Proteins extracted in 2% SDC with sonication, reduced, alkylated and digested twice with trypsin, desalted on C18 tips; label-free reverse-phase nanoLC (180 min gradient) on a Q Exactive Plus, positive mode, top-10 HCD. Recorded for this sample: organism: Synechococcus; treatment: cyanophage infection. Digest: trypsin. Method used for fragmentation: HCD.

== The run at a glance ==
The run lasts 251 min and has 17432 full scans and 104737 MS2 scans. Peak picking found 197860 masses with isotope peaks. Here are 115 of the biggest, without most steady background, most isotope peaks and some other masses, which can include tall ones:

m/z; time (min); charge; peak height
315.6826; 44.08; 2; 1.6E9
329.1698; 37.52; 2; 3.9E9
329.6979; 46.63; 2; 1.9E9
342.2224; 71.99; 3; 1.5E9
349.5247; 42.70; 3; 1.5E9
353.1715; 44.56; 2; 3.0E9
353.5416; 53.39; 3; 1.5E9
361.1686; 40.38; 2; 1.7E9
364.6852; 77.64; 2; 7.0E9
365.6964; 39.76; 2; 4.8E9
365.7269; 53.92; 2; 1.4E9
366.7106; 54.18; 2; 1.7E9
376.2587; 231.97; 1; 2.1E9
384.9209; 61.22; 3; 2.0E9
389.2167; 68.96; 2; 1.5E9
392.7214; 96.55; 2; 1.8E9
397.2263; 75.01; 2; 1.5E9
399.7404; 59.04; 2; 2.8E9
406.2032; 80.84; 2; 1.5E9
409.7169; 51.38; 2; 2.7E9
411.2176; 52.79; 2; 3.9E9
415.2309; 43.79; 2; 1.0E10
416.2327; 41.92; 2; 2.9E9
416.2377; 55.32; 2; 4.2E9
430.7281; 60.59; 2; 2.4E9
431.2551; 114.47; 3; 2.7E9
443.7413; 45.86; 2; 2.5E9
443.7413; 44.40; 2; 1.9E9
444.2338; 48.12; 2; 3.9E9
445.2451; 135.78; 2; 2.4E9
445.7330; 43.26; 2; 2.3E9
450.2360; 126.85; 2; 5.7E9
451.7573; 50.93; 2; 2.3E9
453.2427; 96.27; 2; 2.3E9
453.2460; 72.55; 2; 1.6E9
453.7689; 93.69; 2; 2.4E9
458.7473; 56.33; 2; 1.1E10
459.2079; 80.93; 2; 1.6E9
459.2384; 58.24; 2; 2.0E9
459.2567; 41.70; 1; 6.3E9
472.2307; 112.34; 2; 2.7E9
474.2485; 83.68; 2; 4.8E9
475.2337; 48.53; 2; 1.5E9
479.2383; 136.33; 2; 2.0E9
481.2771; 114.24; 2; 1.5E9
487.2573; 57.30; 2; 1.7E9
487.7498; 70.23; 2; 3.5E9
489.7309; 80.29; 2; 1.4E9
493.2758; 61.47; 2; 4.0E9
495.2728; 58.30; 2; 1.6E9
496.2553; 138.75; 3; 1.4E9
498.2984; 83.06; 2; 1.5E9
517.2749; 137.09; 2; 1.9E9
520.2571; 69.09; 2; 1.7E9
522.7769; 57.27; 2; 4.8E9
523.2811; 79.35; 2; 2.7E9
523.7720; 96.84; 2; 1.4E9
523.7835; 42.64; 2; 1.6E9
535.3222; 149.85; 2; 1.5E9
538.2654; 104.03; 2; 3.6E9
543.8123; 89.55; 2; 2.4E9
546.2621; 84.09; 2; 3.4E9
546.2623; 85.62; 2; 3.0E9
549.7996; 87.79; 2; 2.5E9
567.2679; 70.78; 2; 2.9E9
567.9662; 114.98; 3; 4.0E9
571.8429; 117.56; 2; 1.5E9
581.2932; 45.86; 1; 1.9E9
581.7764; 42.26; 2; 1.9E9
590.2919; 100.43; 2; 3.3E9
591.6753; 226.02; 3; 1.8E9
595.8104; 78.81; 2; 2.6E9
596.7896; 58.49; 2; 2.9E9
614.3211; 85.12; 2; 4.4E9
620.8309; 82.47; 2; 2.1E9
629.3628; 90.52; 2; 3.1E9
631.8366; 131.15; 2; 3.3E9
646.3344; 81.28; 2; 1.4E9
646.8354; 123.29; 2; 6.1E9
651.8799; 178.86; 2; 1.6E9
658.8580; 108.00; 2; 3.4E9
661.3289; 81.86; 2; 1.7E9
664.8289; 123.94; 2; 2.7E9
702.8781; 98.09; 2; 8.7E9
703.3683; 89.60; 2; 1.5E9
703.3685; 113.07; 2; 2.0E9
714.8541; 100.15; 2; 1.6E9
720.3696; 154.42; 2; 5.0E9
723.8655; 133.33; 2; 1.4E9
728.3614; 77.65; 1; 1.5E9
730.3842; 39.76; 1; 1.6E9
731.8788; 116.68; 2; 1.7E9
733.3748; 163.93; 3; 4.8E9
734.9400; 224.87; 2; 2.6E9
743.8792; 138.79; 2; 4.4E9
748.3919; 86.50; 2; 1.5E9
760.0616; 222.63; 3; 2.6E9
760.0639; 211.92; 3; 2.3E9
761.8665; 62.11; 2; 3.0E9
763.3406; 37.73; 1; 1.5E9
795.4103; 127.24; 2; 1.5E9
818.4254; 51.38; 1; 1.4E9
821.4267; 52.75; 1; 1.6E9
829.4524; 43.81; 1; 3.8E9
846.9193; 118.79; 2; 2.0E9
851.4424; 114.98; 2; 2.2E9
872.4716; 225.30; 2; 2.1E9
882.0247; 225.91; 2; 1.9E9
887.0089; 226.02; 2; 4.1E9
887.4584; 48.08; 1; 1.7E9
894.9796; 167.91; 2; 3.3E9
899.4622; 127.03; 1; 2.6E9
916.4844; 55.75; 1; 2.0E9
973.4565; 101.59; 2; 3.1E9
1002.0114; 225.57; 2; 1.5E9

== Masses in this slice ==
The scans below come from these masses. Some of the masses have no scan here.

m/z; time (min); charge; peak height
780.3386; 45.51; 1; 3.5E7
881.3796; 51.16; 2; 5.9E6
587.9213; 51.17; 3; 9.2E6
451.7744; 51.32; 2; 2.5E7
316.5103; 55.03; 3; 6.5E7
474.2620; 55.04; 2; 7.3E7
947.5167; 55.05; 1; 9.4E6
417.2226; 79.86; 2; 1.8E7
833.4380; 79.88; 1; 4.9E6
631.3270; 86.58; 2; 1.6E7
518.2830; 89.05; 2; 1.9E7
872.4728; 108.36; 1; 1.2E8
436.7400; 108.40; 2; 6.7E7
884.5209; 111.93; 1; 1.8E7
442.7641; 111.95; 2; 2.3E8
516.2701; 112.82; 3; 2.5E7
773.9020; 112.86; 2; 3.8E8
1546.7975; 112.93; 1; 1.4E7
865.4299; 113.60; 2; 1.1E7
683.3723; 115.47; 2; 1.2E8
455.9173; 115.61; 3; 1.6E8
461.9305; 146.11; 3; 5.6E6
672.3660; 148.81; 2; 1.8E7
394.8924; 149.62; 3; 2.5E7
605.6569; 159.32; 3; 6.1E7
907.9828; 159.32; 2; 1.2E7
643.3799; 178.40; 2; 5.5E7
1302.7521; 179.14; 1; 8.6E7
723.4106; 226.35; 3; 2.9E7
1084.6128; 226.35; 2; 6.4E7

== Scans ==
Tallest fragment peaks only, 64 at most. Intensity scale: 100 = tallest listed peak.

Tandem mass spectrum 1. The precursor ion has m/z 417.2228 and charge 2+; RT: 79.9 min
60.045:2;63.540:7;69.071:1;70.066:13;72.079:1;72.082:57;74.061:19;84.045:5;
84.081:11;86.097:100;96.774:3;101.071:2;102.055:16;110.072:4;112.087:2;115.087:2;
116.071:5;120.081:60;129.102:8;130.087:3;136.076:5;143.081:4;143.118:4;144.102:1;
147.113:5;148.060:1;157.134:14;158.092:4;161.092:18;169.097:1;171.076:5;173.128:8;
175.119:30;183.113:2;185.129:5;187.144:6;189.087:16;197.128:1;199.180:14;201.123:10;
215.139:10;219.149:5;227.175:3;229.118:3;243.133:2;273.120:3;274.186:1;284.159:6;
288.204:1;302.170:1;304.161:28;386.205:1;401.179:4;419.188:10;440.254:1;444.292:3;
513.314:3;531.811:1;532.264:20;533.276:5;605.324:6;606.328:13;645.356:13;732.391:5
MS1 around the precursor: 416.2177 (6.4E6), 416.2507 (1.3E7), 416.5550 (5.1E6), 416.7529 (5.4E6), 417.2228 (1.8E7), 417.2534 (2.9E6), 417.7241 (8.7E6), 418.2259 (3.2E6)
Ranked matches:
1. TSILDER (prob. 0.99)
Peak labels:
60.045:2 (imm(S));63.540:7 (?);69.071:1 (?);70.066:13 (?);72.079:1 (?);72.082:57 (?);74.061:19 (a1);84.045:5 (imm(E-H2O));
84.081:11 (?);86.097:100 (imm(L/I));96.774:3 (?);101.071:2 (?);102.055:16 (imm(E));110.072:4 (?);112.087:2 (imm(R-NH3));115.087:2 (?);
116.071:5 (?);120.081:60 (?);129.102:8 (?);130.087:3 (?);136.076:5 (?);143.081:4 (?);143.118:4 (?);144.102:1 (?);
147.113:5 (?);148.060:1 (?);157.134:14 (?);158.092:4 (y1-NH3);161.092:18 (a2);169.097:1 (?);171.076:5 (b2-H2O);173.128:8 (SI-CO internal);
175.119:30 (y1);183.113:2 (SI-H2O internal);185.129:5 (?);187.144:6 (?);189.087:16 (b2);197.128:1 (?);199.180:14 (IL-CO internal);201.123:10 (SI internal);
215.139:10 (?);219.149:5 (?);227.175:3 (IL internal);229.118:3 (LD internal);243.133:2 (?);273.120:3 (?);274.186:1 (?);284.159:6 (b3-H2O);
288.204:1 (?);302.170:1 (b3);304.161:28 (y2);386.205:1 (?);401.179:4 (y3-H2O);419.188:10 (y3);440.254:1 (?);444.292:3 (?);
513.314:3 (?);531.811:1 (?);532.264:20 (?);533.276:5 (?);605.324:6 (?);606.328:13 (?);645.356:13 (y5);732.391:5 (y6)

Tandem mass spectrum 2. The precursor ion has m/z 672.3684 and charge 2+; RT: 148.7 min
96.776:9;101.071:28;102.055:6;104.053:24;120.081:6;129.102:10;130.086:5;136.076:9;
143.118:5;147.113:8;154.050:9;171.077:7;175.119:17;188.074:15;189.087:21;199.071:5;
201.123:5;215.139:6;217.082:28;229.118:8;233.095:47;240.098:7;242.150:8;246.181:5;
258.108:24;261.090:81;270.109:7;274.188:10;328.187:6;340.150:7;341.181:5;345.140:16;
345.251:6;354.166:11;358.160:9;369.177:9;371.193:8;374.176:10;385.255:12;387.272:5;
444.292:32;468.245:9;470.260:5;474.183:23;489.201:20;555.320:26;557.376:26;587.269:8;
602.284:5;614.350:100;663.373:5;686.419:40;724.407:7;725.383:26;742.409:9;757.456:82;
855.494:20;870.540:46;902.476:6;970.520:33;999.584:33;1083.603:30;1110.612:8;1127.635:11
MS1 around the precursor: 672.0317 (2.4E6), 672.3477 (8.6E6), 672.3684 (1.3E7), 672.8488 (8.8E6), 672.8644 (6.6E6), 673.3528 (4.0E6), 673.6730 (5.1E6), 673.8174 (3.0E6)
Ranked matches:
1. SEQELAELGIVR (prob. 0.90)
Peak labels:
96.776:9 (?);101.071:28 (imm(Q));102.055:6 (imm(E));104.053:24 (?);120.081:6 (?);129.102:10 (?);130.086:5 (?);136.076:9 (?);
143.118:5 (?);147.113:8 (?);154.050:9 (?);171.077:7 (?);175.119:17 (y1);188.074:15 (?);189.087:21 (a2);199.071:5 (b2-H2O);
201.123:5 (?);215.139:6 (?);217.082:28 (b2);229.118:8 (?);233.095:47 (?);240.098:7 (?);242.150:8 (?);246.181:5 (?);
258.108:24 (?);261.090:81 (?);270.109:7 (?);274.188:10 (y2);328.187:6 (?);340.150:7 (?);341.181:5 (?);345.140:16 (b3);
345.251:6 (?);354.166:11 (?);358.160:9 (?);369.177:9 (?);371.193:8 (QEL internal);374.176:10 (?);385.255:12 (?);387.272:5 (y3);
444.292:32 (y4);468.245:9 (?);470.260:5 (?);474.183:23 (b4);489.201:20 (?);555.320:26 (y10-H2O²⁺);557.376:26 (y5);587.269:8 (b5);
602.284:5 (?);614.350:100 (?);663.373:5 (?);686.419:40 (y6);724.407:7 (?);725.383:26 (?);742.409:9 (?);757.456:82 (y7);
855.494:20 (?);870.540:46 (y8);902.476:6 (?);970.520:33 (?);999.584:33 (y9);1083.603:30 (?);1110.612:8 (y10-NH3);1127.635:11 (y10)

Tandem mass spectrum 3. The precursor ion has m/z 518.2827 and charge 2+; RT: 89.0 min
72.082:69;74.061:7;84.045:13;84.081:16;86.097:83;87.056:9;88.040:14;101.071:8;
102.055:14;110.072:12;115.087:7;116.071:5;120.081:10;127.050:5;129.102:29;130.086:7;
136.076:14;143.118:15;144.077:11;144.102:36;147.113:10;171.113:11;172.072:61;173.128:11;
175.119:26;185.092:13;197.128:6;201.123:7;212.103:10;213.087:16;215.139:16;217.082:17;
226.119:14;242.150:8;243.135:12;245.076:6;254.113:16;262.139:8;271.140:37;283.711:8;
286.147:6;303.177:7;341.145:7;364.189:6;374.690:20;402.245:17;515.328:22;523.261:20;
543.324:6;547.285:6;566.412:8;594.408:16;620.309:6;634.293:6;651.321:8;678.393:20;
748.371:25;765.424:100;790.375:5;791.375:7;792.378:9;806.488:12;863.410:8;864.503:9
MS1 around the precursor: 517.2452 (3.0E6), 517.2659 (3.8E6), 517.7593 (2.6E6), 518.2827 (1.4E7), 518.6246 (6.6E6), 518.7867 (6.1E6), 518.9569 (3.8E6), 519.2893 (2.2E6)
Ranked matches:
1. NGVSYIVQR (prob. 0.99)
Peak labels:
72.082:69 (imm(V));74.061:7 (?);84.045:13 (imm(Q-NH3));84.081:16 (?);86.097:83 (imm(L/I));87.056:9 (a1);88.040:14 (?);101.071:8 (imm(Q));
102.055:14 (?);110.072:12 (?);115.087:7 (?);116.071:5 (?);120.081:10 (?);127.050:5 (?);129.102:29 (?);130.086:7 (?);
136.076:14 (imm(Y));143.118:15 (?);144.077:11 (a2);144.102:36 (?);147.113:10 (?);171.113:11 (?);172.072:61 (b2);173.128:11 (?);
175.119:26 (y1);185.092:13 (?);197.128:6 (?);201.123:7 (?);212.103:10 (?);213.087:16 (?);215.139:16 (?);217.082:17 (?);
226.119:14 (?);242.150:8 (?);243.135:12 (?);245.076:6 (?);254.113:16 (b3-NH3);262.139:8 (?);271.140:37 (b3);283.711:8 (?);
286.147:6 (?);303.177:7 (y2);341.145:7 (b4-NH3);364.189:6 (SYI internal);374.690:20 (?);402.245:17 (y3);515.328:22 (y4);523.261:20 (?);
543.324:6 (?);547.285:6 (?);566.412:8 (?);594.408:16 (?);620.309:6 (?);634.293:6 (?);651.321:8 (?);678.393:20 (y5);
748.371:25 (?);765.424:100 (y6);790.375:5 (?);791.375:7 (?);792.378:9 (?);806.488:12 (?);863.410:8 (?);864.503:9 (?)

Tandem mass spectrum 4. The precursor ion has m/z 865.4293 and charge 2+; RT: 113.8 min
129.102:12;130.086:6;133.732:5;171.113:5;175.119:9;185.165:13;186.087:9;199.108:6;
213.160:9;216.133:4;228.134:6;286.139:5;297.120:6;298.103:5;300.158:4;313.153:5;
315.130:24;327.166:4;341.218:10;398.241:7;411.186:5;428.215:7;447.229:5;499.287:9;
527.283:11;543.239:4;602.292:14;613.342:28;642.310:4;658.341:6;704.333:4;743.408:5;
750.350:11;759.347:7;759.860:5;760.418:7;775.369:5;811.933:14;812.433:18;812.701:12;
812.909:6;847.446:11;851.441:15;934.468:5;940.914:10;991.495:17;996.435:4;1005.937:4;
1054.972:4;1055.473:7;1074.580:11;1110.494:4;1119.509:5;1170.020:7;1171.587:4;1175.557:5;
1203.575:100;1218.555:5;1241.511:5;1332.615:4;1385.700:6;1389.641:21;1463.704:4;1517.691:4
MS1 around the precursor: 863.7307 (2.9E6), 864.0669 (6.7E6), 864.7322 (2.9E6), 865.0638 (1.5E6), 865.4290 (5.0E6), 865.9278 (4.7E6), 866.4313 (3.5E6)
Ranked matches:
1. LVQGEPDGSSFPNGGIR (prob. 0.99)
Peak labels:
129.102:12 (?);130.086:6 (?);133.732:5 (?);171.113:5 (GI internal);175.119:9 (y1);185.165:13 (a2);186.087:9 (QG internal);199.108:6 (?);
213.160:9 (b2);216.133:4 (?);228.134:6 (VQ internal);286.139:5 (?);297.120:6 (QGE-H2O internal);298.103:5 (?);300.158:4 (?);313.153:5 (?);
315.130:24 (QGE internal);327.166:4 (?);341.218:10 (b3);398.241:7 (b4);411.186:5 (?);428.215:7 (?);447.229:5 (?);499.287:9 (a5);
527.283:11 (b5);543.239:4 (?);602.292:14 (y12²⁺);613.342:28 (y6);642.310:4 (?);658.341:6 (?);704.333:4 (?);743.408:5 (?);
750.350:11 (y15-H2O²⁺);759.347:7 (y15²⁺);759.860:5 (y15²⁺+i);760.418:7 (y7);775.369:5 (?);811.933:14 (?);812.433:18 (?);812.701:12 (?);
812.909:6 (?);847.446:11 (y8);851.441:15 (?);934.468:5 (y9);940.914:10 (?);991.495:17 (y10);996.435:4 (?);1005.937:4 (?);
1054.972:4 (?);1055.473:7 (?);1074.580:11 (?);1110.494:4 (?);1119.509:5 (?);1170.020:7 (?);1171.587:4 (?);1175.557:5 (?);
1203.575:100 (y12);1218.555:5 (?);1241.511:5 (?);1332.615:4 (y13);1385.700:6 (?);1389.641:21 (y14);1463.704:4 (?);1517.691:4 (y15)

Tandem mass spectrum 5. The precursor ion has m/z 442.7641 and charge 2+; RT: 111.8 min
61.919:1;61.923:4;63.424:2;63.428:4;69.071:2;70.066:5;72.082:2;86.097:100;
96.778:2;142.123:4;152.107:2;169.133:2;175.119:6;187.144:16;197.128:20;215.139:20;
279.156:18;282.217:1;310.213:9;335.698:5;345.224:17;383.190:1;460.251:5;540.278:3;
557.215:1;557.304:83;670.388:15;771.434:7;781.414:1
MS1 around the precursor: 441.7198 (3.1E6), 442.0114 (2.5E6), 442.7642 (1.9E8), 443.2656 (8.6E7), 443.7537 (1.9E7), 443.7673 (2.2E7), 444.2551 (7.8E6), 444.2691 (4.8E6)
Ranked matches:
1. LTIPDAVR (prob. 0.99)
Peak labels:
61.919:1 (?);61.923:4 (?);63.424:2 (?);63.428:4 (?);69.071:2 (?);70.066:5 (imm(P));72.082:2 (imm(V));86.097:100 (imm(L/I));
96.778:2 (?);142.123:4 (?);152.107:2 (?);169.133:2 (?);175.119:6 (y1);187.144:16 (a2);197.128:20 (b2-H2O);215.139:20 (b2);
279.156:18 (y5²⁺);282.217:1 (?);310.213:9 (b3-H2O);335.698:5 (y6²⁺);345.224:17 (y3);383.190:1 (PDAV internal);460.251:5 (y4);540.278:3 (y5-NH3);
557.215:1 (?);557.304:83 (y5);670.388:15 (y6);771.434:7 (y7);781.414:1 (?)

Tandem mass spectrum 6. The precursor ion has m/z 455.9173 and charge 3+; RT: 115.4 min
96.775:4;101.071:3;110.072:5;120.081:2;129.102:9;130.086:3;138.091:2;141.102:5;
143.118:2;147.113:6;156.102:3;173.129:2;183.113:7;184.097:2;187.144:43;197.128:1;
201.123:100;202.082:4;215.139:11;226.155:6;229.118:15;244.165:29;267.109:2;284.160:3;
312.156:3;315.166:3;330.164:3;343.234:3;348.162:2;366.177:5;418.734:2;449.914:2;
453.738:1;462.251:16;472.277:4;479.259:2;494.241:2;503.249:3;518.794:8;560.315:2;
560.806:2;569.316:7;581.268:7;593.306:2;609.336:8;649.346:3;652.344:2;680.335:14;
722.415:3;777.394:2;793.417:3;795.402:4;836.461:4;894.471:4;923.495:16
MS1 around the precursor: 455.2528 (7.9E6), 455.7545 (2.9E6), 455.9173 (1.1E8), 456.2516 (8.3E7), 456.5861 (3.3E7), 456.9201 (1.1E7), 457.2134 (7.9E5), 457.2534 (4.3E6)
Ranked matches: not identified

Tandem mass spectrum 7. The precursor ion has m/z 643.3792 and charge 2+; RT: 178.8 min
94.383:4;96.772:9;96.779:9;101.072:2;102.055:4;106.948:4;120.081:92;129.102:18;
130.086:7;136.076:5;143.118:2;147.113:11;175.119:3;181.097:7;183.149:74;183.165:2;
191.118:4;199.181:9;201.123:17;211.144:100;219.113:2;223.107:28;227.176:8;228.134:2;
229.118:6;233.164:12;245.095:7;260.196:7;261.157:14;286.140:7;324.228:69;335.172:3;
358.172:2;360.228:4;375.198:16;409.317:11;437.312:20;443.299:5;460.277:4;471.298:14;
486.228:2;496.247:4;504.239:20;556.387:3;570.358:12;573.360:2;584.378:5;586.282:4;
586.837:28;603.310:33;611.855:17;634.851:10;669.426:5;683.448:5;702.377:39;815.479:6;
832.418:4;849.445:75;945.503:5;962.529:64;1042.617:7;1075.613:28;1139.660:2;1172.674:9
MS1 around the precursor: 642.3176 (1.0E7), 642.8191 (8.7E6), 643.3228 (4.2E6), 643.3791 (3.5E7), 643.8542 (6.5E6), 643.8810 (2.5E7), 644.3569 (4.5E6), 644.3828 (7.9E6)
Ranked matches:
1. LPILFVVENNK (prob. 0.65)
2. LPIIFVVENNK (prob. 0.35)
Peak labels (best match):
94.383:4 (?);96.772:9 (?);96.779:9 (?);101.072:2 (?);102.055:4 (imm(E));106.948:4 (?);120.081:92 (imm(F));129.102:18 (y1-H2O);
130.086:7 (y1-NH3);136.076:5 (?);143.118:2 (?);147.113:11 (y1);175.119:3 (?);181.097:7 (?);183.149:74 (a2);183.165:2 (?);
191.118:4 (?);199.181:9 (IL-CO internal);201.123:17 (VE-CO internal);211.144:100 (b2);219.113:2 (?);223.107:28 (?);227.176:8 (IL internal);228.134:2 (?);
229.118:6 (VE internal);233.164:12 (?);245.095:7 (?);260.196:7 (?);261.157:14 (y2);286.140:7 (?);324.228:69 (b3);335.172:3 (?);
358.172:2 (y3-NH3);360.228:4 (LFV internal);375.198:16 (y3);409.317:11 (a4);437.312:20 (b4);443.299:5 (?);460.277:4 (?);471.298:14 (PILF internal);
486.228:2 (y4-H2O);496.247:4 (?);504.239:20 (y4);556.387:3 (a5);570.358:12 (PILFV internal);573.360:2 (?);584.378:5 (b5);586.282:4 (y5-NH3);
586.837:28 (y10²⁺);603.310:33 (y5);611.855:17 (?);634.851:10 (?);669.426:5 (PILFVV internal);683.448:5 (b6);702.377:39 (y6);815.479:6 (?);
832.418:4 (y7-NH3);849.445:75 (y7);945.503:5 (y8-NH3);962.529:64 (y8);1042.617:7 (?);1075.613:28 (y9);1139.660:2 (?);1172.674:9 (y10)

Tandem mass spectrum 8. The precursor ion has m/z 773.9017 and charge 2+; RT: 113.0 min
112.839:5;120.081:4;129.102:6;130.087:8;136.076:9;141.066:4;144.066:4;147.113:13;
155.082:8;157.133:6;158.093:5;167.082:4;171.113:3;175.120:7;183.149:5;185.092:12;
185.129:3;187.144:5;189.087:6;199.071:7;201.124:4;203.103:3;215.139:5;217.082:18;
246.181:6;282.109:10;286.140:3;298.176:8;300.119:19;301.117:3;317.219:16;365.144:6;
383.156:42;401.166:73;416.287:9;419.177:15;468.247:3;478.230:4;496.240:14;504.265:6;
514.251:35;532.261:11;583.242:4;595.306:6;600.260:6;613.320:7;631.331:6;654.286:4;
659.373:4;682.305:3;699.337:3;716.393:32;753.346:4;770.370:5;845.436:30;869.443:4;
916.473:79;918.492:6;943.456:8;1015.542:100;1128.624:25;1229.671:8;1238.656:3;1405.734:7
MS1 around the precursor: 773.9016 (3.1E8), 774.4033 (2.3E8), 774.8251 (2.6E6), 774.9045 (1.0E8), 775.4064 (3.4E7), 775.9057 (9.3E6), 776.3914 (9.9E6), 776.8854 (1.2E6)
Ranked matches:
1. DTTTIVAEGNEVAVK (prob. 0.99)
Peak labels:
112.839:5 (?);120.081:4 (?);129.102:6 (y1-H2O);130.087:8 (y1-NH3);136.076:9 (?);141.066:4 (?);144.066:4 (?);147.113:13 (y1);
155.082:8 (?);157.133:6 (?);158.093:5 (?);167.082:4 (?);171.113:3 (VA internal);175.120:7 (?);183.149:5 (?);185.092:12 (TT-H2O internal);
185.129:3 (?);187.144:5 (TI-CO internal);189.087:6 (a2);199.071:7 (b2-H2O);201.124:4 (?);203.103:3 (TT internal);215.139:5 (TI internal);217.082:18 (b2);
246.181:6 (y2);282.109:10 (?);286.140:3 (?);298.176:8 (?);300.119:19 (b3-H2O);301.117:3 (EGN internal);317.219:16 (y3);365.144:6 (?);
383.156:42 (?);401.166:73 (b4-H2O);416.287:9 (y4);419.177:15 (b4);468.247:3 (?);478.230:4 (?);496.240:14 (?);504.265:6 (a5);
514.251:35 (b5-H2O);532.261:11 (b5);583.242:4 (?);595.306:6 (?);600.260:6 (?);613.320:7 (b6-H2O);631.331:6 (b6);654.286:4 (?);
659.373:4 (y6);682.305:3 (?);699.337:3 (?);716.393:32 (y7);753.346:4 (?);770.370:5 (?);845.436:30 (y8);869.443:4 (?);
916.473:79 (y9);918.492:6 (?);943.456:8 (?);1015.542:100 (y10);1128.624:25 (y11);1229.671:8 (y12);1238.656:3 (?);1405.734:7 (?)

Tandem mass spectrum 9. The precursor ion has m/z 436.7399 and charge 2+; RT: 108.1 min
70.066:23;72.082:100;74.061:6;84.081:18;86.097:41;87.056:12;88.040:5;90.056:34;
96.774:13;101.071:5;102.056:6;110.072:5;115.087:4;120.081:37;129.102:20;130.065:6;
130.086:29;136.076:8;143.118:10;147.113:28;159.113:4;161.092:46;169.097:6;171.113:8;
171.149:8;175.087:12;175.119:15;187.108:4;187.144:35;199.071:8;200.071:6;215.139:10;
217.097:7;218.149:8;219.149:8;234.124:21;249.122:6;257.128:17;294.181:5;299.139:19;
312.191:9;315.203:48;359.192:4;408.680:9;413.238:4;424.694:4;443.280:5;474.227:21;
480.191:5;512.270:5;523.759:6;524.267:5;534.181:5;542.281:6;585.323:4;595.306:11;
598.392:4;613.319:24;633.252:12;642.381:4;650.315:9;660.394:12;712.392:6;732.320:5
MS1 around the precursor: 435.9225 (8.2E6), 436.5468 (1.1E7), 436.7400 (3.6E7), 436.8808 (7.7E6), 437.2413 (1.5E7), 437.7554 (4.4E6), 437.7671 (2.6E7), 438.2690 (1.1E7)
Ranked matches:
1. TPLTEAVAA (prob. 0.99)
Peak labels:
70.066:23 (imm(P));72.082:100 (imm(V));74.061:6 (a1);84.081:18 (?);86.097:41 (imm(L/I));87.056:12 (?);88.040:5 (?);90.056:34 (y1);
96.774:13 (?);101.071:5 (?);102.056:6 (imm(E));110.072:5 (?);115.087:4 (?);120.081:37 (?);129.102:20 (?);130.065:6 (?);
130.086:29 (?);136.076:8 (?);143.118:10 (?);147.113:28 (?);159.113:4 (?);161.092:46 (y2);169.097:6 (?);171.113:8 (a2);
171.149:8 (?);175.087:12 (?);175.119:15 (?);187.108:4 (?);187.144:35 (?);199.071:8 (?);200.071:6 (?);215.139:10 (?);
217.097:7 (?);218.149:8 (?);219.149:8 (?);234.124:21 (?);249.122:6 (?);257.128:17 (?);294.181:5 (b3-H2O);299.139:19 (?);
312.191:9 (b3);315.203:48 (?);359.192:4 (?);408.680:9 (?);413.238:4 (b4);424.694:4 (?);443.280:5 (?);474.227:21 (?);
480.191:5 (?);512.270:5 (PLTEA internal);523.759:6 (?);524.267:5 (b5-H2O);534.181:5 (?);542.281:6 (b5);585.323:4 (a6);595.306:11 (b6-H2O);
598.392:4 (?);613.319:24 (b6);633.252:12 (?);642.381:4 (?);650.315:9 (?);660.394:12 (?);712.392:6 (b7);732.320:5 (?)

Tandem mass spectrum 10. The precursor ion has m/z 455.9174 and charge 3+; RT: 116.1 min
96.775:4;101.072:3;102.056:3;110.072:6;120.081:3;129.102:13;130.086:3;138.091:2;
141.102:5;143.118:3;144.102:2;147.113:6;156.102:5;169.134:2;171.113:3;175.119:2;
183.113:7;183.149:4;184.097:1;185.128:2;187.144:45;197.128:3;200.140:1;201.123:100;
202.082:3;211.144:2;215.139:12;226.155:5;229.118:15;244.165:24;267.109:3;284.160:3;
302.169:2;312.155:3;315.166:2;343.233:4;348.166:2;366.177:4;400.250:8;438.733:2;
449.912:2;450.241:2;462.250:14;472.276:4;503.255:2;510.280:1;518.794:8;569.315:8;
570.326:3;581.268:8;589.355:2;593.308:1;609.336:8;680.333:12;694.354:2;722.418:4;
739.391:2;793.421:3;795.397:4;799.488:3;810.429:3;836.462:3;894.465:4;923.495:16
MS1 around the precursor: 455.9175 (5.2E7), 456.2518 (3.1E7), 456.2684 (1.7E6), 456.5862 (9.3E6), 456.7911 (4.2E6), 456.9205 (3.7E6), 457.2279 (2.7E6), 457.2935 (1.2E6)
Ranked matches: unknown

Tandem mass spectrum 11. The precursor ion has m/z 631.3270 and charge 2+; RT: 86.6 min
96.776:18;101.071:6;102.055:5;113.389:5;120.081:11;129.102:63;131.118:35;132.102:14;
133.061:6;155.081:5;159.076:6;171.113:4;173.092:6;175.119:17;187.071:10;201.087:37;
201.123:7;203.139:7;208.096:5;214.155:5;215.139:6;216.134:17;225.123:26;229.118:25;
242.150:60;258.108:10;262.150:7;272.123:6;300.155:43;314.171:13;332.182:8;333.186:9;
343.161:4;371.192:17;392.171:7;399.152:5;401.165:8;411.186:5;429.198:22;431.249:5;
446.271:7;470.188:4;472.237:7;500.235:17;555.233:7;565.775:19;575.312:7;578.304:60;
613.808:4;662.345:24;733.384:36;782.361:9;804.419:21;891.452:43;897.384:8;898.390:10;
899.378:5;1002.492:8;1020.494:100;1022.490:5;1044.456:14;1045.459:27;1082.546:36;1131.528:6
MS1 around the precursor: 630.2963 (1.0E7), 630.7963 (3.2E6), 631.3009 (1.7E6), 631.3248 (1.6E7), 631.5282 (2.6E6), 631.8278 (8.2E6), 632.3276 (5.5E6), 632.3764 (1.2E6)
Ranked matches:
1. LQESAASELASR (prob. 0.90)
Peak labels:
96.776:18 (?);101.071:6 (imm(Q));102.055:5 (imm(E));113.389:5 (?);120.081:11 (?);129.102:63 (?);131.118:35 (?);132.102:14 (?);
133.061:6 (?);155.081:5 (?);159.076:6 (?);171.113:4 (?);173.092:6 (?);175.119:17 (y1);187.071:10 (?);201.087:37 (?);
201.123:7 (?);203.139:7 (?);208.096:5 (?);214.155:5 (a2);215.139:6 (?);216.134:17 (?);225.123:26 (b2-NH3);229.118:25 (?);
242.150:60 (b2);258.108:10 (?);262.150:7 (y2);272.123:6 (?);300.155:43 (?);314.171:13 (ELA internal);332.182:8 (?);333.186:9 (y3);
343.161:4 (?);371.192:17 (b3);392.171:7 (?);399.152:5 (?);401.165:8 (?);411.186:5 (?);429.198:22 (?);431.249:5 (?);
446.271:7 (y4);470.188:4 (?);472.237:7 (?);500.235:17 (?);555.233:7 (?);565.775:19 (y11-H2O²⁺);575.312:7 (y5);578.304:60 (?);
613.808:4 (?);662.345:24 (y6);733.384:36 (y7);782.361:9 (?);804.419:21 (y8);891.452:43 (y9);897.384:8 (?);898.390:10 (?);
899.378:5 (?);1002.492:8 (y10-H2O);1020.494:100 (y10);1022.490:5 (?);1044.456:14 (?);1045.459:27 (?);1082.546:36 (?);1131.528:6 (y11-NH3)

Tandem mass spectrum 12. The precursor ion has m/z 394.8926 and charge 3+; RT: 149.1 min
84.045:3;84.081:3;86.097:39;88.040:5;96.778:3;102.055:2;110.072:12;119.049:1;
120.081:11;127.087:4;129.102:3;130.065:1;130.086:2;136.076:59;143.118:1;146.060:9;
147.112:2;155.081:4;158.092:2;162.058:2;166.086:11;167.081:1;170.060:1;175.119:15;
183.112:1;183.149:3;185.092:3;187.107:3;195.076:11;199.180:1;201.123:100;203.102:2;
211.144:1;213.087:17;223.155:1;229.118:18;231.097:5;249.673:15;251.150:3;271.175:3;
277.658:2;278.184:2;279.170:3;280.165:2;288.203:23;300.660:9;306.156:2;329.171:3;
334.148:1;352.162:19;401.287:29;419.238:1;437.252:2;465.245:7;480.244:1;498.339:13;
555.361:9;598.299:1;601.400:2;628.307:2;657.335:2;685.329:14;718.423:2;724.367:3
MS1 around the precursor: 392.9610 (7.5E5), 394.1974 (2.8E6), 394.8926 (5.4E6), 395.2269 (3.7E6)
Ranked matches: no peptide assigned

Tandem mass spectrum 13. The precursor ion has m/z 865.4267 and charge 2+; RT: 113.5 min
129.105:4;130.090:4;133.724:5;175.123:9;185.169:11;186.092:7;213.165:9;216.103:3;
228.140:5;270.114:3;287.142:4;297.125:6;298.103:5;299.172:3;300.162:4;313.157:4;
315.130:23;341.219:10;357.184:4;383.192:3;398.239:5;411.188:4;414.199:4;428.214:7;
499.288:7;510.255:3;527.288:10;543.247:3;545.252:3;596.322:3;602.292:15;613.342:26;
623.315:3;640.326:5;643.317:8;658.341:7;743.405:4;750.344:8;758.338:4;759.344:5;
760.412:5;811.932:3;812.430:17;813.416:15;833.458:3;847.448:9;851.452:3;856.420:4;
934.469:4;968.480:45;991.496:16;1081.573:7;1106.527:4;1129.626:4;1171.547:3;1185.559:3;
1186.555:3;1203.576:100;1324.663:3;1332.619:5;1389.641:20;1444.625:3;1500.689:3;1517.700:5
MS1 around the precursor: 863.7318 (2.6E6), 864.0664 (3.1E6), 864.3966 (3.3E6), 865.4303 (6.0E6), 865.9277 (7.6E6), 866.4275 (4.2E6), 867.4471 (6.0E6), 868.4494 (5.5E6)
The same precursor as scan 4 and at about the same time. Shared peaks include scan 4's y8, y9, y10, y12, y12²⁺, y13, y14 and y15.
Ranked matches:
1. LVQGEPDGSSFPNGGIR (prob. 0.99)
Peak labels:
129.105:4 (?);130.090:4 (?);133.724:5 (?);175.123:9 (?);185.169:11 (?);186.092:7 (?);213.165:9 (?);216.103:3 (?);
228.140:5 (?);270.114:3 (PDG internal);287.142:4 (?);297.125:6 (QGE-H2O internal);298.103:5 (?);299.172:3 (?);300.162:4 (?);313.157:4 (?);
315.130:23 (QGE internal);341.219:10 (b3);357.184:4 (?);383.192:3 (?);398.239:5 (b4);411.188:4 (?);414.199:4 (VQGE internal);428.214:7 (?);
499.288:7 (a5);510.255:3 (b5-NH3);527.288:10 (b5);543.247:3 (?);545.252:3 (y11-NH3²⁺);596.322:3 (y6-NH3);602.292:15 (y12²⁺);613.342:26 (y6);
623.315:3 (?);640.326:5 (?);643.317:8 (?);658.341:7 (?);743.405:4 (?);750.344:8 (y15-H2O²⁺);758.338:4 (?);759.344:5 (?);
760.412:5 (y7);811.932:3 (?);812.430:17 (?);813.416:15 (?);833.458:3 (?);847.448:9 (y8);851.452:3 (?);856.420:4 (prec-H2O²⁺);
934.469:4 (y9);968.480:45 (?);991.496:16 (y10);1081.573:7 (?);1106.527:4 (y11);1129.626:4 (?);1171.547:3 (?);1185.559:3 (y12-H2O);
1186.555:3 (y12-NH3);1203.576:100 (y12);1324.663:3 (?);1332.619:5 (y13);1389.641:20 (y14);1444.625:3 (?);1500.689:3 (y15-NH3);1517.700:5 (y15)

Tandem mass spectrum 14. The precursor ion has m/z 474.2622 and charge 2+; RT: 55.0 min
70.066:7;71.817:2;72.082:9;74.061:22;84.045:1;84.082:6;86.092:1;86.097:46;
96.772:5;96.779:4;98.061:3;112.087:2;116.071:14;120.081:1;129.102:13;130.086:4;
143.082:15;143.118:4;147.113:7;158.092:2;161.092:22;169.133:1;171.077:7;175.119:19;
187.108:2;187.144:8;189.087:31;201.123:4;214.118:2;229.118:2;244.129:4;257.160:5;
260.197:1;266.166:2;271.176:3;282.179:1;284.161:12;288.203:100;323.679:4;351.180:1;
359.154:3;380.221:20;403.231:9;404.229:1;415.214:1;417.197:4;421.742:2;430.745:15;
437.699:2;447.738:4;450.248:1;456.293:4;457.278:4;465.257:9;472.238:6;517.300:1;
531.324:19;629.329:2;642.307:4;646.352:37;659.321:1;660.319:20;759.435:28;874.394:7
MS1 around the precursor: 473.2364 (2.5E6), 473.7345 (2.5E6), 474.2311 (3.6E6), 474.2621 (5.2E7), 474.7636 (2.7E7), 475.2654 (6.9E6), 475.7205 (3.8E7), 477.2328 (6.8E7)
Ranked matches:
1. STLDKDLR (prob. 0.99)
Peak labels:
70.066:7 (?);71.817:2 (?);72.082:9 (?);74.061:22 (imm(T));84.045:1 (?);84.082:6 (imm(K-NH3));86.092:1 (?);86.097:46 (imm(L/I));
96.772:5 (?);96.779:4 (?);98.061:3 (?);112.087:2 (imm(R-NH3));116.071:14 (?);120.081:1 (?);129.102:13 (?);130.086:4 (?);
143.082:15 (?);143.118:4 (?);147.113:7 (?);158.092:2 (y1-NH3);161.092:22 (a2);169.133:1 (?);171.077:7 (b2-H2O);175.119:19 (y1);
187.108:2 (?);187.144:8 (?);189.087:31 (b2);201.123:4 (LD-CO internal);214.118:2 (?);229.118:2 (LD internal);244.129:4 (DK internal);257.160:5 (y4-H2O²⁺);
260.197:1 (?);266.166:2 (y4²⁺);271.176:3 (y2-NH3);282.179:1 (?);284.161:12 (b3-H2O);288.203:100 (y2);323.679:4 (y5²⁺);351.180:1 (?);
359.154:3 (DKD internal);380.221:20 (y6²⁺);403.231:9 (y3);404.229:1 (y3+i);415.214:1 (?);417.197:4 (b4);421.742:2 (y7-H2O²⁺);430.745:15 (y7²⁺);
437.699:2 (?);447.738:4 (?);450.248:1 (?);456.293:4 (?);457.278:4 (?);465.257:9 (prec-H2O²⁺);472.238:6 (LDKD internal);517.300:1 (?);
531.324:19 (y4);629.329:2 (y5-NH3);642.307:4 (b6-H2O);646.352:37 (y5);659.321:1 (?);660.319:20 (b6);759.435:28 (y6);874.394:7 (?)

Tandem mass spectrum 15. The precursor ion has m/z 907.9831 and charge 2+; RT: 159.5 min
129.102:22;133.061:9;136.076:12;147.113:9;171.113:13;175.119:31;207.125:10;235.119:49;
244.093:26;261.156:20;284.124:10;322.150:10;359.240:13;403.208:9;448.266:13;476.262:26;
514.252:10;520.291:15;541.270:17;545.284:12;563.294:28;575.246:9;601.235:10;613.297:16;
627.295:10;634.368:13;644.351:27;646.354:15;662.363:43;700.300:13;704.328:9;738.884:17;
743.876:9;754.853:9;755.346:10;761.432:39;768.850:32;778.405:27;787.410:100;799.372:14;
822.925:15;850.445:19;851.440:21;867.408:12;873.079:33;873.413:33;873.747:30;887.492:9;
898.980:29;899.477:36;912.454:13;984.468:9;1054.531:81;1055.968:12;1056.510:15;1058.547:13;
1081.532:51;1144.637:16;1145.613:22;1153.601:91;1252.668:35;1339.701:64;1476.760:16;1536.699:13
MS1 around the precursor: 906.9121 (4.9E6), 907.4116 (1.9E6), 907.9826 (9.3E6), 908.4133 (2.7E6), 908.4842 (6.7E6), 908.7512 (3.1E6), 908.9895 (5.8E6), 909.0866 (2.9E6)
Ranked matches:
1. IGAPHSVVFGGFSAEALR (prob. 0.99)
Peak labels:
129.102:22 (?);133.061:9 (?);136.076:12 (?);147.113:9 (?);171.113:13 (b2);175.119:31 (y1);207.125:10 (PH-CO internal);235.119:49 (PH internal);
244.093:26 (?);261.156:20 (?);284.124:10 (?);322.150:10 (PHS internal);359.240:13 (y3);403.208:9 (?);448.266:13 (a5);476.262:26 (b5);
514.252:10 (?);520.291:15 (PHSVV internal);541.270:17 (?);545.284:12 (b6-H2O);563.294:28 (b6);575.246:9 (?);601.235:10 (?);613.297:16 (?);
627.295:10 (?);634.368:13 (a7);644.351:27 (b7-H2O);646.354:15 (y6);662.363:43 (b7);700.300:13 (?);704.328:9 (?);738.884:17 (y14²⁺);
743.876:9 (?);754.853:9 (?);755.346:10 (?);761.432:39 (b8);768.850:32 (?);778.405:27 (y15-H2O²⁺);787.410:100 (y15²⁺);799.372:14 (?);
822.925:15 (y16²⁺);850.445:19 (y8);851.440:21 (y17²⁺);867.408:12 (?);873.079:33 (?);873.413:33 (?);873.747:30 (?);887.492:9 (?);
898.980:29 (prec-H2O²⁺);899.477:36 (prec-H2O²⁺+i);912.454:13 (?);984.468:9 (?);1054.531:81 (y10);1055.968:12 (?);1056.510:15 (?);1058.547:13 (?);
1081.532:51 (?);1144.637:16 (?);1145.613:22 (?);1153.601:91 (y11);1252.668:35 (y12);1339.701:64 (y13);1476.760:16 (y14);1536.699:13 (?)

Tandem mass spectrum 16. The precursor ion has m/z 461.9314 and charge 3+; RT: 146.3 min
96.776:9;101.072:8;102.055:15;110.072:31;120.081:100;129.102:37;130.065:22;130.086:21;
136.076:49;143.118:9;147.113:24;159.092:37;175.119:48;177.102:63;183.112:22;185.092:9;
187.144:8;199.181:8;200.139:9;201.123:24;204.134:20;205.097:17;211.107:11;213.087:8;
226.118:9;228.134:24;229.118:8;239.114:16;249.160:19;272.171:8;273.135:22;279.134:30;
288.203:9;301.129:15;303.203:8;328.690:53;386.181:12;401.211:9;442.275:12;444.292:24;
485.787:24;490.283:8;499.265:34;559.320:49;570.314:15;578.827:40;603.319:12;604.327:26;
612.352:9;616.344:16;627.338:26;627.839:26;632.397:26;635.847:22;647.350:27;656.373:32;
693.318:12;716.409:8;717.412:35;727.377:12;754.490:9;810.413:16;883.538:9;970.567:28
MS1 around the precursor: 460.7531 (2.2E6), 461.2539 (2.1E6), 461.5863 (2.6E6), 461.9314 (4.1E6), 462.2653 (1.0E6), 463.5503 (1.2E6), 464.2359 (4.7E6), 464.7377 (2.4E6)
Ranked matches:
1. LNWSELRPQLK (prob. 0.99)
Peak labels:
96.776:9 (?);101.072:8 (imm(Q));102.055:15 (imm(E));110.072:31 (?);120.081:100 (?);129.102:37 (y1-H2O);130.065:22 (?);130.086:21 (y1-NH3);
136.076:49 (?);143.118:9 (?);147.113:24 (y1);159.092:37 (imm(W));175.119:48 (?);177.102:63 (?);183.112:22 (?);185.092:9 (?);
187.144:8 (?);199.181:8 (?);200.139:9 (a2);201.123:24 (?);204.134:20 (?);205.097:17 (?);211.107:11 (b2-NH3);213.087:8 (?);
226.118:9 (?);228.134:24 (b2);229.118:8 (?);239.114:16 (?);249.160:19 (?);272.171:8 (?);273.135:22 (?);279.134:30 (?);
288.203:9 (?);301.129:15 (?);303.203:8 (?);328.690:53 (?);386.181:12 (?);401.211:9 (?);442.275:12 (y7²⁺);444.292:24 (?);
485.787:24 (y8²⁺);490.283:8 (?);499.265:34 (?);559.320:49 (?);570.314:15 (y9-NH3²⁺);578.827:40 (y9²⁺);603.319:12 (?);604.327:26 (?);
612.352:9 (?);616.344:16 (?);627.338:26 (y10-NH3²⁺);627.839:26 (y10-NH3²⁺+i);632.397:26 (?);635.847:22 (y10²⁺);647.350:27 (?);656.373:32 (?);
693.318:12 (?);716.409:8 (?);717.412:35 (?);727.377:12 (?);754.490:9 (y6);810.413:16 (?);883.538:9 (y7);970.567:28 (y8)

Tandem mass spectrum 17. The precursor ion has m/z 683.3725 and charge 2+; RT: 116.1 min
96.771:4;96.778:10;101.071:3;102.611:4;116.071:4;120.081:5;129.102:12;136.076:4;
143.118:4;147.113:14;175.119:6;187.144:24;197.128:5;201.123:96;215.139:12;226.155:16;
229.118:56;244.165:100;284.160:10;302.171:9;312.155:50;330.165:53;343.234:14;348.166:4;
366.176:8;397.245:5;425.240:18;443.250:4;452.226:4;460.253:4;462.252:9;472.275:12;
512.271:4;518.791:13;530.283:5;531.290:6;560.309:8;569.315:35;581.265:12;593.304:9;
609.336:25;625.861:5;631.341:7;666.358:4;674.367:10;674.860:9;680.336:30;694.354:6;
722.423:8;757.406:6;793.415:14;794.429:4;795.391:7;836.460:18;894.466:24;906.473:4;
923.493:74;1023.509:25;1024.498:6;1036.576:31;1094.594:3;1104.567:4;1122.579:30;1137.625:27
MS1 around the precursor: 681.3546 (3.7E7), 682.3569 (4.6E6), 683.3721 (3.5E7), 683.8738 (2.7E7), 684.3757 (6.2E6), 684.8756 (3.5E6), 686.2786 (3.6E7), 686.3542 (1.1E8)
Ranked matches: none found

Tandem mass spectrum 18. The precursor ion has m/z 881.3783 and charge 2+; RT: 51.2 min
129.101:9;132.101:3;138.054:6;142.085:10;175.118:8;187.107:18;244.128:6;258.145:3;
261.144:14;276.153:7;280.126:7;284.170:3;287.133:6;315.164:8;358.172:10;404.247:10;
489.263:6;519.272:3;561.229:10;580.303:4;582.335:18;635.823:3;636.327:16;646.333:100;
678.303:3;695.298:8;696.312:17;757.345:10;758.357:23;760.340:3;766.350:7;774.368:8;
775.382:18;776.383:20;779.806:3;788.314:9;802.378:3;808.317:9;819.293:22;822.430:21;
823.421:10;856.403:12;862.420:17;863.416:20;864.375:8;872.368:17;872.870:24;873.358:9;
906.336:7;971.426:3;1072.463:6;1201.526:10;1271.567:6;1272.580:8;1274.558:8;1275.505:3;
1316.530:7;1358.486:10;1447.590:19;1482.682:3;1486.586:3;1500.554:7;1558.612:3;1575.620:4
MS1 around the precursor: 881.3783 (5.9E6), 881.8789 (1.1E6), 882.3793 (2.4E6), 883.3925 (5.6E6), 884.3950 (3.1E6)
Ranked matches:
1. RQM(+15.99)EETDSSYDKEK (prob. 0.90)
Peak labels:
129.101:9 (y1-H2O);132.101:3 (?);138.054:6 (?);142.085:10 (?);175.118:8 (?);187.107:18 (?);244.128:6 (?);258.145:3 (y2-H2O);
261.144:14 (?);276.153:7 (y2);280.126:7 (?);284.170:3 (?);287.133:6 (?);315.164:8 (?);358.172:10 (?);404.247:10 (y3);
489.263:6 (?);519.272:3 (y4);561.229:10 (b4);580.303:4 (?);582.335:18 (?);635.823:3 (?);636.327:16 (?);646.333:100 (?);
678.303:3 (?);695.298:8 (?);696.312:17 (?);757.345:10 (?);758.357:23 (?);760.340:3 (?);766.350:7 (?);774.368:8 (?);
775.382:18 (?);776.383:20 (?);779.806:3 (?);788.314:9 (?);802.378:3 (?);808.317:9 (b13²⁺);819.293:22 (?);822.430:21 (?);
823.421:10 (?);856.403:12 (y7);862.420:17 (?);863.416:20 (?);864.375:8 (?);872.368:17 (prec-H2O²⁺);872.870:24 (prec-NH3²⁺);873.358:9 (prec-NH3²⁺+i);
906.336:7 (b7);971.426:3 (y8);1072.463:6 (y9);1201.526:10 (y10);1271.567:6 (?);1272.580:8 (?);1274.558:8 (?);1275.505:3 (?);
1316.530:7 (?);1358.486:10 (b11);1447.590:19 (?);1482.682:3 (?);1486.586:3 (b12);1500.554:7 (?);1558.612:3 (?);1575.620:4 (?)

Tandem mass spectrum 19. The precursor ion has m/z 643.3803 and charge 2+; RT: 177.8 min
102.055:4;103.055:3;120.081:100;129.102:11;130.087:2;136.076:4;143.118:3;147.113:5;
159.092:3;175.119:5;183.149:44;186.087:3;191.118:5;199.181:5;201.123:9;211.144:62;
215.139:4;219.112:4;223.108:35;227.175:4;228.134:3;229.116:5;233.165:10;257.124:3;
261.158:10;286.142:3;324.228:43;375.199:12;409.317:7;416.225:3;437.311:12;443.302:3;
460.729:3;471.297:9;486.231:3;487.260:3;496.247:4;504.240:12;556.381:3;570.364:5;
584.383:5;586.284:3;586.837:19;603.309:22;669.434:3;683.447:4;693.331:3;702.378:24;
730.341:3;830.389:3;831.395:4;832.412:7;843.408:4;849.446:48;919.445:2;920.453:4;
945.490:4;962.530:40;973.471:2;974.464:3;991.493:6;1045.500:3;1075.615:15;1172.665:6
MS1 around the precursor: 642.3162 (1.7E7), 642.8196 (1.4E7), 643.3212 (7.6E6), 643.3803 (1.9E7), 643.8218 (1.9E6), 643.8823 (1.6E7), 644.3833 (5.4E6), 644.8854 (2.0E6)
Ranked matches:
1. LPILFVVENNK (prob. 0.65)
2. LPIIFVVENNK (prob. 0.35)
Peak labels (best match):
102.055:4 (imm(E));103.055:3 (?);120.081:100 (imm(F));129.102:11 (y1-H2O);130.087:2 (y1-NH3);136.076:4 (?);143.118:3 (?);147.113:5 (y1);
159.092:3 (?);175.119:5 (?);183.149:44 (a2);186.087:3 (?);191.118:5 (?);199.181:5 (IL-CO internal);201.123:9 (VE-CO internal);211.144:62 (b2);
215.139:4 (?);219.112:4 (?);223.108:35 (?);227.175:4 (IL internal);228.134:3 (?);229.116:5 (VE internal);233.165:10 (?);257.124:3 (?);
261.158:10 (y2);286.142:3 (?);324.228:43 (b3);375.199:12 (y3);409.317:7 (a4);416.225:3 (y7-H2O²⁺);437.311:12 (b4);443.302:3 (?);
460.729:3 (?);471.297:9 (PILF internal);486.231:3 (y4-H2O);487.260:3 (?);496.247:4 (?);504.240:12 (y4);556.381:3 (a5);570.364:5 (PILFV internal);
584.383:5 (b5);586.284:3 (y5-NH3);586.837:19 (y10²⁺);603.309:22 (y5);669.434:3 (PILFVV internal);683.447:4 (b6);693.331:3 (?);702.378:24 (y6);
730.341:3 (?);830.389:3 (?);831.395:4 (?);832.412:7 (y7-NH3);843.408:4 (?);849.446:48 (y7);919.445:2 (?);920.453:4 (?);
945.490:4 (?);962.530:40 (y8);973.471:2 (?);974.464:3 (?);991.493:6 (?);1045.500:3 (?);1075.615:15 (y9);1172.665:6 (y10)

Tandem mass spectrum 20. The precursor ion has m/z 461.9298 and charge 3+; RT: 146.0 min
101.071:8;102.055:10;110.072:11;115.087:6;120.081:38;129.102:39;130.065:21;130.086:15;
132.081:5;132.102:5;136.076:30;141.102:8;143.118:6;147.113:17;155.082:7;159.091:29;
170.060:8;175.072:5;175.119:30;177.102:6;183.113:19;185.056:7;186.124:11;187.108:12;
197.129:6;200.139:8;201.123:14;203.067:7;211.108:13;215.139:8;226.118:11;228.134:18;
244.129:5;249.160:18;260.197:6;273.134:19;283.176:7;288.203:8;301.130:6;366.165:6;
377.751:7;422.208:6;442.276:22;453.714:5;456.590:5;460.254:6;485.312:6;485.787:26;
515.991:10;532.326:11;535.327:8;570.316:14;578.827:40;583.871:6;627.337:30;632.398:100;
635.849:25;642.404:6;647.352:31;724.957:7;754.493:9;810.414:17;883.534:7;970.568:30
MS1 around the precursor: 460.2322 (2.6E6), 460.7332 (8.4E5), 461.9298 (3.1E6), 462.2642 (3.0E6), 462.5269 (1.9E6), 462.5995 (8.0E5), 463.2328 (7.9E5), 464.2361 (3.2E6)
Same precursor as scan 16 and at about the same time. Recurring here: that scan's y1, y6, y7, y7²⁺, y8, y8²⁺, y9²⁺ and y10²⁺.
Ranked matches:
1. LNWSELRPQLK (prob. 0.99)
Peak labels:
101.071:8 (imm(Q));102.055:10 (imm(E));110.072:11 (?);115.087:6 (?);120.081:38 (?);129.102:39 (y1-H2O);130.065:21 (?);130.086:15 (y1-NH3);
132.081:5 (?);132.102:5 (?);136.076:30 (?);141.102:8 (?);143.118:6 (?);147.113:17 (y1);155.082:7 (?);159.091:29 (imm(W));
170.060:8 (?);175.072:5 (?);175.119:30 (?);177.102:6 (?);183.113:19 (?);185.056:7 (?);186.124:11 (?);187.108:12 (?);
197.129:6 (?);200.139:8 (a2);201.123:14 (?);203.067:7 (?);211.108:13 (b2-NH3);215.139:8 (?);226.118:11 (?);228.134:18 (b2);
244.129:5 (?);249.160:18 (?);260.197:6 (y2);273.134:19 (?);283.176:7 (?);288.203:8 (?);301.130:6 (?);366.165:6 (?);
377.751:7 (y6²⁺);422.208:6 (?);442.276:22 (y7²⁺);453.714:5 (?);456.590:5 (?);460.254:6 (?);485.312:6 (y4);485.787:26 (y8²⁺);
515.991:10 (?);532.326:11 (?);535.327:8 (?);570.316:14 (y9-NH3²⁺);578.827:40 (y9²⁺);583.871:6 (?);627.337:30 (y10-NH3²⁺);632.398:100 (?);
635.849:25 (y10²⁺);642.404:6 (?);647.352:31 (?);724.957:7 (?);754.493:9 (y6);810.414:17 (?);883.534:7 (y7);970.568:30 (y8)

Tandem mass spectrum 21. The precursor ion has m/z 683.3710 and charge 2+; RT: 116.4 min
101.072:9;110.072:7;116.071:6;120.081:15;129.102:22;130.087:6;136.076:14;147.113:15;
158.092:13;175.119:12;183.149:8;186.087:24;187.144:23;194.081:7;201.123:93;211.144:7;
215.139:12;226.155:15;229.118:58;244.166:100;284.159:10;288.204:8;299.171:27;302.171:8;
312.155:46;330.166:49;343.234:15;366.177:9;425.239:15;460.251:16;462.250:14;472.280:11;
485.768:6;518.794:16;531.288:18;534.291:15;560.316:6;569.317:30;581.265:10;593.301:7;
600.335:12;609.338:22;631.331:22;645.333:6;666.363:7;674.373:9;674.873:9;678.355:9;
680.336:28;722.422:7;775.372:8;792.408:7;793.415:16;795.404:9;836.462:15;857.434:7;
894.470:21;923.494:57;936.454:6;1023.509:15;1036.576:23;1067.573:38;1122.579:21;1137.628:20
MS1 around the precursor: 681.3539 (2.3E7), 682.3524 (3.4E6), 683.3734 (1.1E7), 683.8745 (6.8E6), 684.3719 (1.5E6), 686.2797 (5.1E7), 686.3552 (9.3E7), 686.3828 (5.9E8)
Ranked matches: no reliable match

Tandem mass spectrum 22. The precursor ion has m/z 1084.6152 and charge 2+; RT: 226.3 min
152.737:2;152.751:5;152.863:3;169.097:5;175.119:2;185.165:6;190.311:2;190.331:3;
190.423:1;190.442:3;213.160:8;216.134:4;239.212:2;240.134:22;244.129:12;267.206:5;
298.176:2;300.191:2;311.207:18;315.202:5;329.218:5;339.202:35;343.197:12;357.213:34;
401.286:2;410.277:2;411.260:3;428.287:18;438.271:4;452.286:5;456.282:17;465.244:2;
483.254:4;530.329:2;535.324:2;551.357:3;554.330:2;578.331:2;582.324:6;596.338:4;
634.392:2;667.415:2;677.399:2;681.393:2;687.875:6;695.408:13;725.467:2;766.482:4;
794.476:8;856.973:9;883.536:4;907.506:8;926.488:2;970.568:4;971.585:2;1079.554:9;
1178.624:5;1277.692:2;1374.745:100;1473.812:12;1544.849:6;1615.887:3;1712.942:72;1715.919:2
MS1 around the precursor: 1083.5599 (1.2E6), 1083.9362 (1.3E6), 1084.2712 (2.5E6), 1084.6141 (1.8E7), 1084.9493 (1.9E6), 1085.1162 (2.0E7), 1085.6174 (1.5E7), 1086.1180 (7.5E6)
Ranked matches:
1. IVSGVPAAVPVVGDFMVELLR (prob. 0.99)
Peak labels:
152.737:2 (?);152.751:5 (?);152.863:3 (?);169.097:5 (PA internal);175.119:2 (y1);185.165:6 (a2);190.311:2 (?);190.331:3 (?);
190.423:1 (?);190.442:3 (?);213.160:8 (b2);216.134:4 (?);239.212:2 (?);240.134:22 (PAA internal);244.129:12 (VSG internal);267.206:5 (?);
298.176:2 (?);300.191:2 (b3);311.207:18 (?);315.202:5 (?);329.218:5 (a4);339.202:35 (b4-H2O);343.197:12 (VSGV internal);357.213:34 (b4);
401.286:2 (y3);410.277:2 (?);411.260:3 (?);428.287:18 (a5);438.271:4 (b5-H2O);452.286:5 (?);456.282:17 (b5);465.244:2 (?);
483.254:4 (?);530.329:2 (y4);535.324:2 (b6-H2O);551.357:3 (?);554.330:2 (?);578.331:2 (?);582.324:6 (?);596.338:4 (?);
634.392:2 (?);667.415:2 (a8);677.399:2 (b8-H2O);681.393:2 (?);687.875:6 (y12²⁺);695.408:13 (b8);725.467:2 (?);766.482:4 (a9);
794.476:8 (b9);856.973:9 (y16²⁺);883.536:4 (?);907.506:8 (y7);926.488:2 (?);970.568:4 (?);971.585:2 (?);1079.554:9 (y9);
1178.624:5 (y10);1277.692:2 (y11);1374.745:100 (y12);1473.812:12 (y13);1544.849:6 (y14);1615.887:3 (y15);1712.942:72 (y16);1715.919:2 (?)

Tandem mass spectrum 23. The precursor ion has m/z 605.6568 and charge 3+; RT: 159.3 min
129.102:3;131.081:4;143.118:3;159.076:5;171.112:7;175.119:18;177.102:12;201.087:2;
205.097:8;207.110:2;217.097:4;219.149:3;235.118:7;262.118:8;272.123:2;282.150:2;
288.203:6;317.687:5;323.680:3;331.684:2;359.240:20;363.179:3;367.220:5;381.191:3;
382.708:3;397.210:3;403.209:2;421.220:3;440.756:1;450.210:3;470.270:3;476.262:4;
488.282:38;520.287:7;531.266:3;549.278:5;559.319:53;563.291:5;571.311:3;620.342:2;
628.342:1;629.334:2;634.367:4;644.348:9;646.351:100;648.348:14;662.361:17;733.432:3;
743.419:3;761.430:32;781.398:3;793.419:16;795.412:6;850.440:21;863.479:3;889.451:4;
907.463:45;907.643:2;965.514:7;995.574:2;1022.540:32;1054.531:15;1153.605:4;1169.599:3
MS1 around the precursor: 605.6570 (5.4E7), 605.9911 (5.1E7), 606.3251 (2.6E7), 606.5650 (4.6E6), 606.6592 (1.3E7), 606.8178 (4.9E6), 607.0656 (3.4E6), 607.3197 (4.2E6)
Same neutral mass as scan 15, at another charge and at about the same time. Shared peaks include scan 15's b7, b8, y1, y3, y6, y8, y10 and y11.
Ranked matches:
1. IGAPHSVVFGGFSAEALR (prob. 0.99)
Peak labels:
129.102:3 (?);131.081:4 (SA-CO internal);143.118:3 (a2);159.076:5 (SA internal);171.112:7 (b2);175.119:18 (y1);177.102:12 (FG-CO internal);201.087:2 (AE internal);
205.097:8 (FG internal);207.110:2 (?);217.097:4 (?);219.149:3 (?);235.118:7 (PH internal);262.118:8 (FGG internal);272.123:2 (AEA internal);282.150:2 (b6²⁺);
288.203:6 (y2);317.687:5 (?);323.680:3 (y6²⁺);331.684:2 (b7²⁺);359.240:20 (y3);363.179:3 (GAPH internal);367.220:5 (?);381.191:3 (?);
382.708:3 (?);397.210:3 (y7²⁺);403.209:2 (?);421.220:3 (PHSV internal);440.756:1 (?);450.210:3 (?);470.270:3 (y4-H2O);476.262:4 (b5);
488.282:38 (y4);520.287:7 (PHSVV internal);531.266:3 (?);549.278:5 (?);559.319:53 (y5);563.291:5 (b6);571.311:3 (?);620.342:2 (?);
628.342:1 (y6-H2O);629.334:2 (?);634.367:4 (a7);644.348:9 (b7-H2O);646.351:100 (y6);648.348:14 (?);662.361:17 (b7);733.432:3 (a8);
743.419:3 (b8-H2O);761.430:32 (b8);781.398:3 (?);793.419:16 (y7);795.412:6 (?);850.440:21 (y8);863.479:3 (?);889.451:4 (y9-H2O);
907.463:45 (y9);907.643:2 (?);965.514:7 (b10);995.574:2 (?);1022.540:32 (b11);1054.531:15 (y10);1153.605:4 (y11);1169.599:3 (b12)

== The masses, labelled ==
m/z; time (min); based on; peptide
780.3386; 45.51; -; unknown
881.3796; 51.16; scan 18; RQM(+15.99)EETDSSYDKEK
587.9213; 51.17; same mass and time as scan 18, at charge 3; RQM(+15.99)EETDSSYDKEK
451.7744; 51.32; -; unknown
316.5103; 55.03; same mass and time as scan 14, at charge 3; STLDKDLR
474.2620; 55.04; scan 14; STLDKDLR
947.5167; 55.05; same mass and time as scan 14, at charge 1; STLDKDLR
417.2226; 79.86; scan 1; TSILDER
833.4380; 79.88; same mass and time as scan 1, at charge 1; TSILDER
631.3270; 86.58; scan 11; LQESAASELASR
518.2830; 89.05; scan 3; NGVSYIVQR
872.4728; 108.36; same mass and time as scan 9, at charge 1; TPLTEAVAA
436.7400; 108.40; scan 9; TPLTEAVAA
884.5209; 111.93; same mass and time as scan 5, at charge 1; LTIPDAVR
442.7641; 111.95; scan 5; LTIPDAVR
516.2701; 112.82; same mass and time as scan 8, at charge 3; DTTTIVAEGNEVAVK
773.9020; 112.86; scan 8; DTTTIVAEGNEVAVK
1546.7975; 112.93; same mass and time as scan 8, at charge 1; DTTTIVAEGNEVAVK
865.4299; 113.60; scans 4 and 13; LVQGEPDGSSFPNGGIR
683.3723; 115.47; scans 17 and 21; unknown
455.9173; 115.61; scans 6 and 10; unknown
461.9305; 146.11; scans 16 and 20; LNWSELRPQLK
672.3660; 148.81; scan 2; SEQELAELGIVR
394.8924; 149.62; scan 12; unknown
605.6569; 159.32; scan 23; IGAPHSVVFGGFSAEALR
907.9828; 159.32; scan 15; IGAPHSVVFGGFSAEALR
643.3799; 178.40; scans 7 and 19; LPILFVVENNK (I or L uncertain)
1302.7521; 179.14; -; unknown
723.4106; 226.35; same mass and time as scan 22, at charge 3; IVSGVPAAVPVVGDFMVELLR
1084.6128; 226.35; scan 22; IVSGVPAAVPVVGDFMVELLR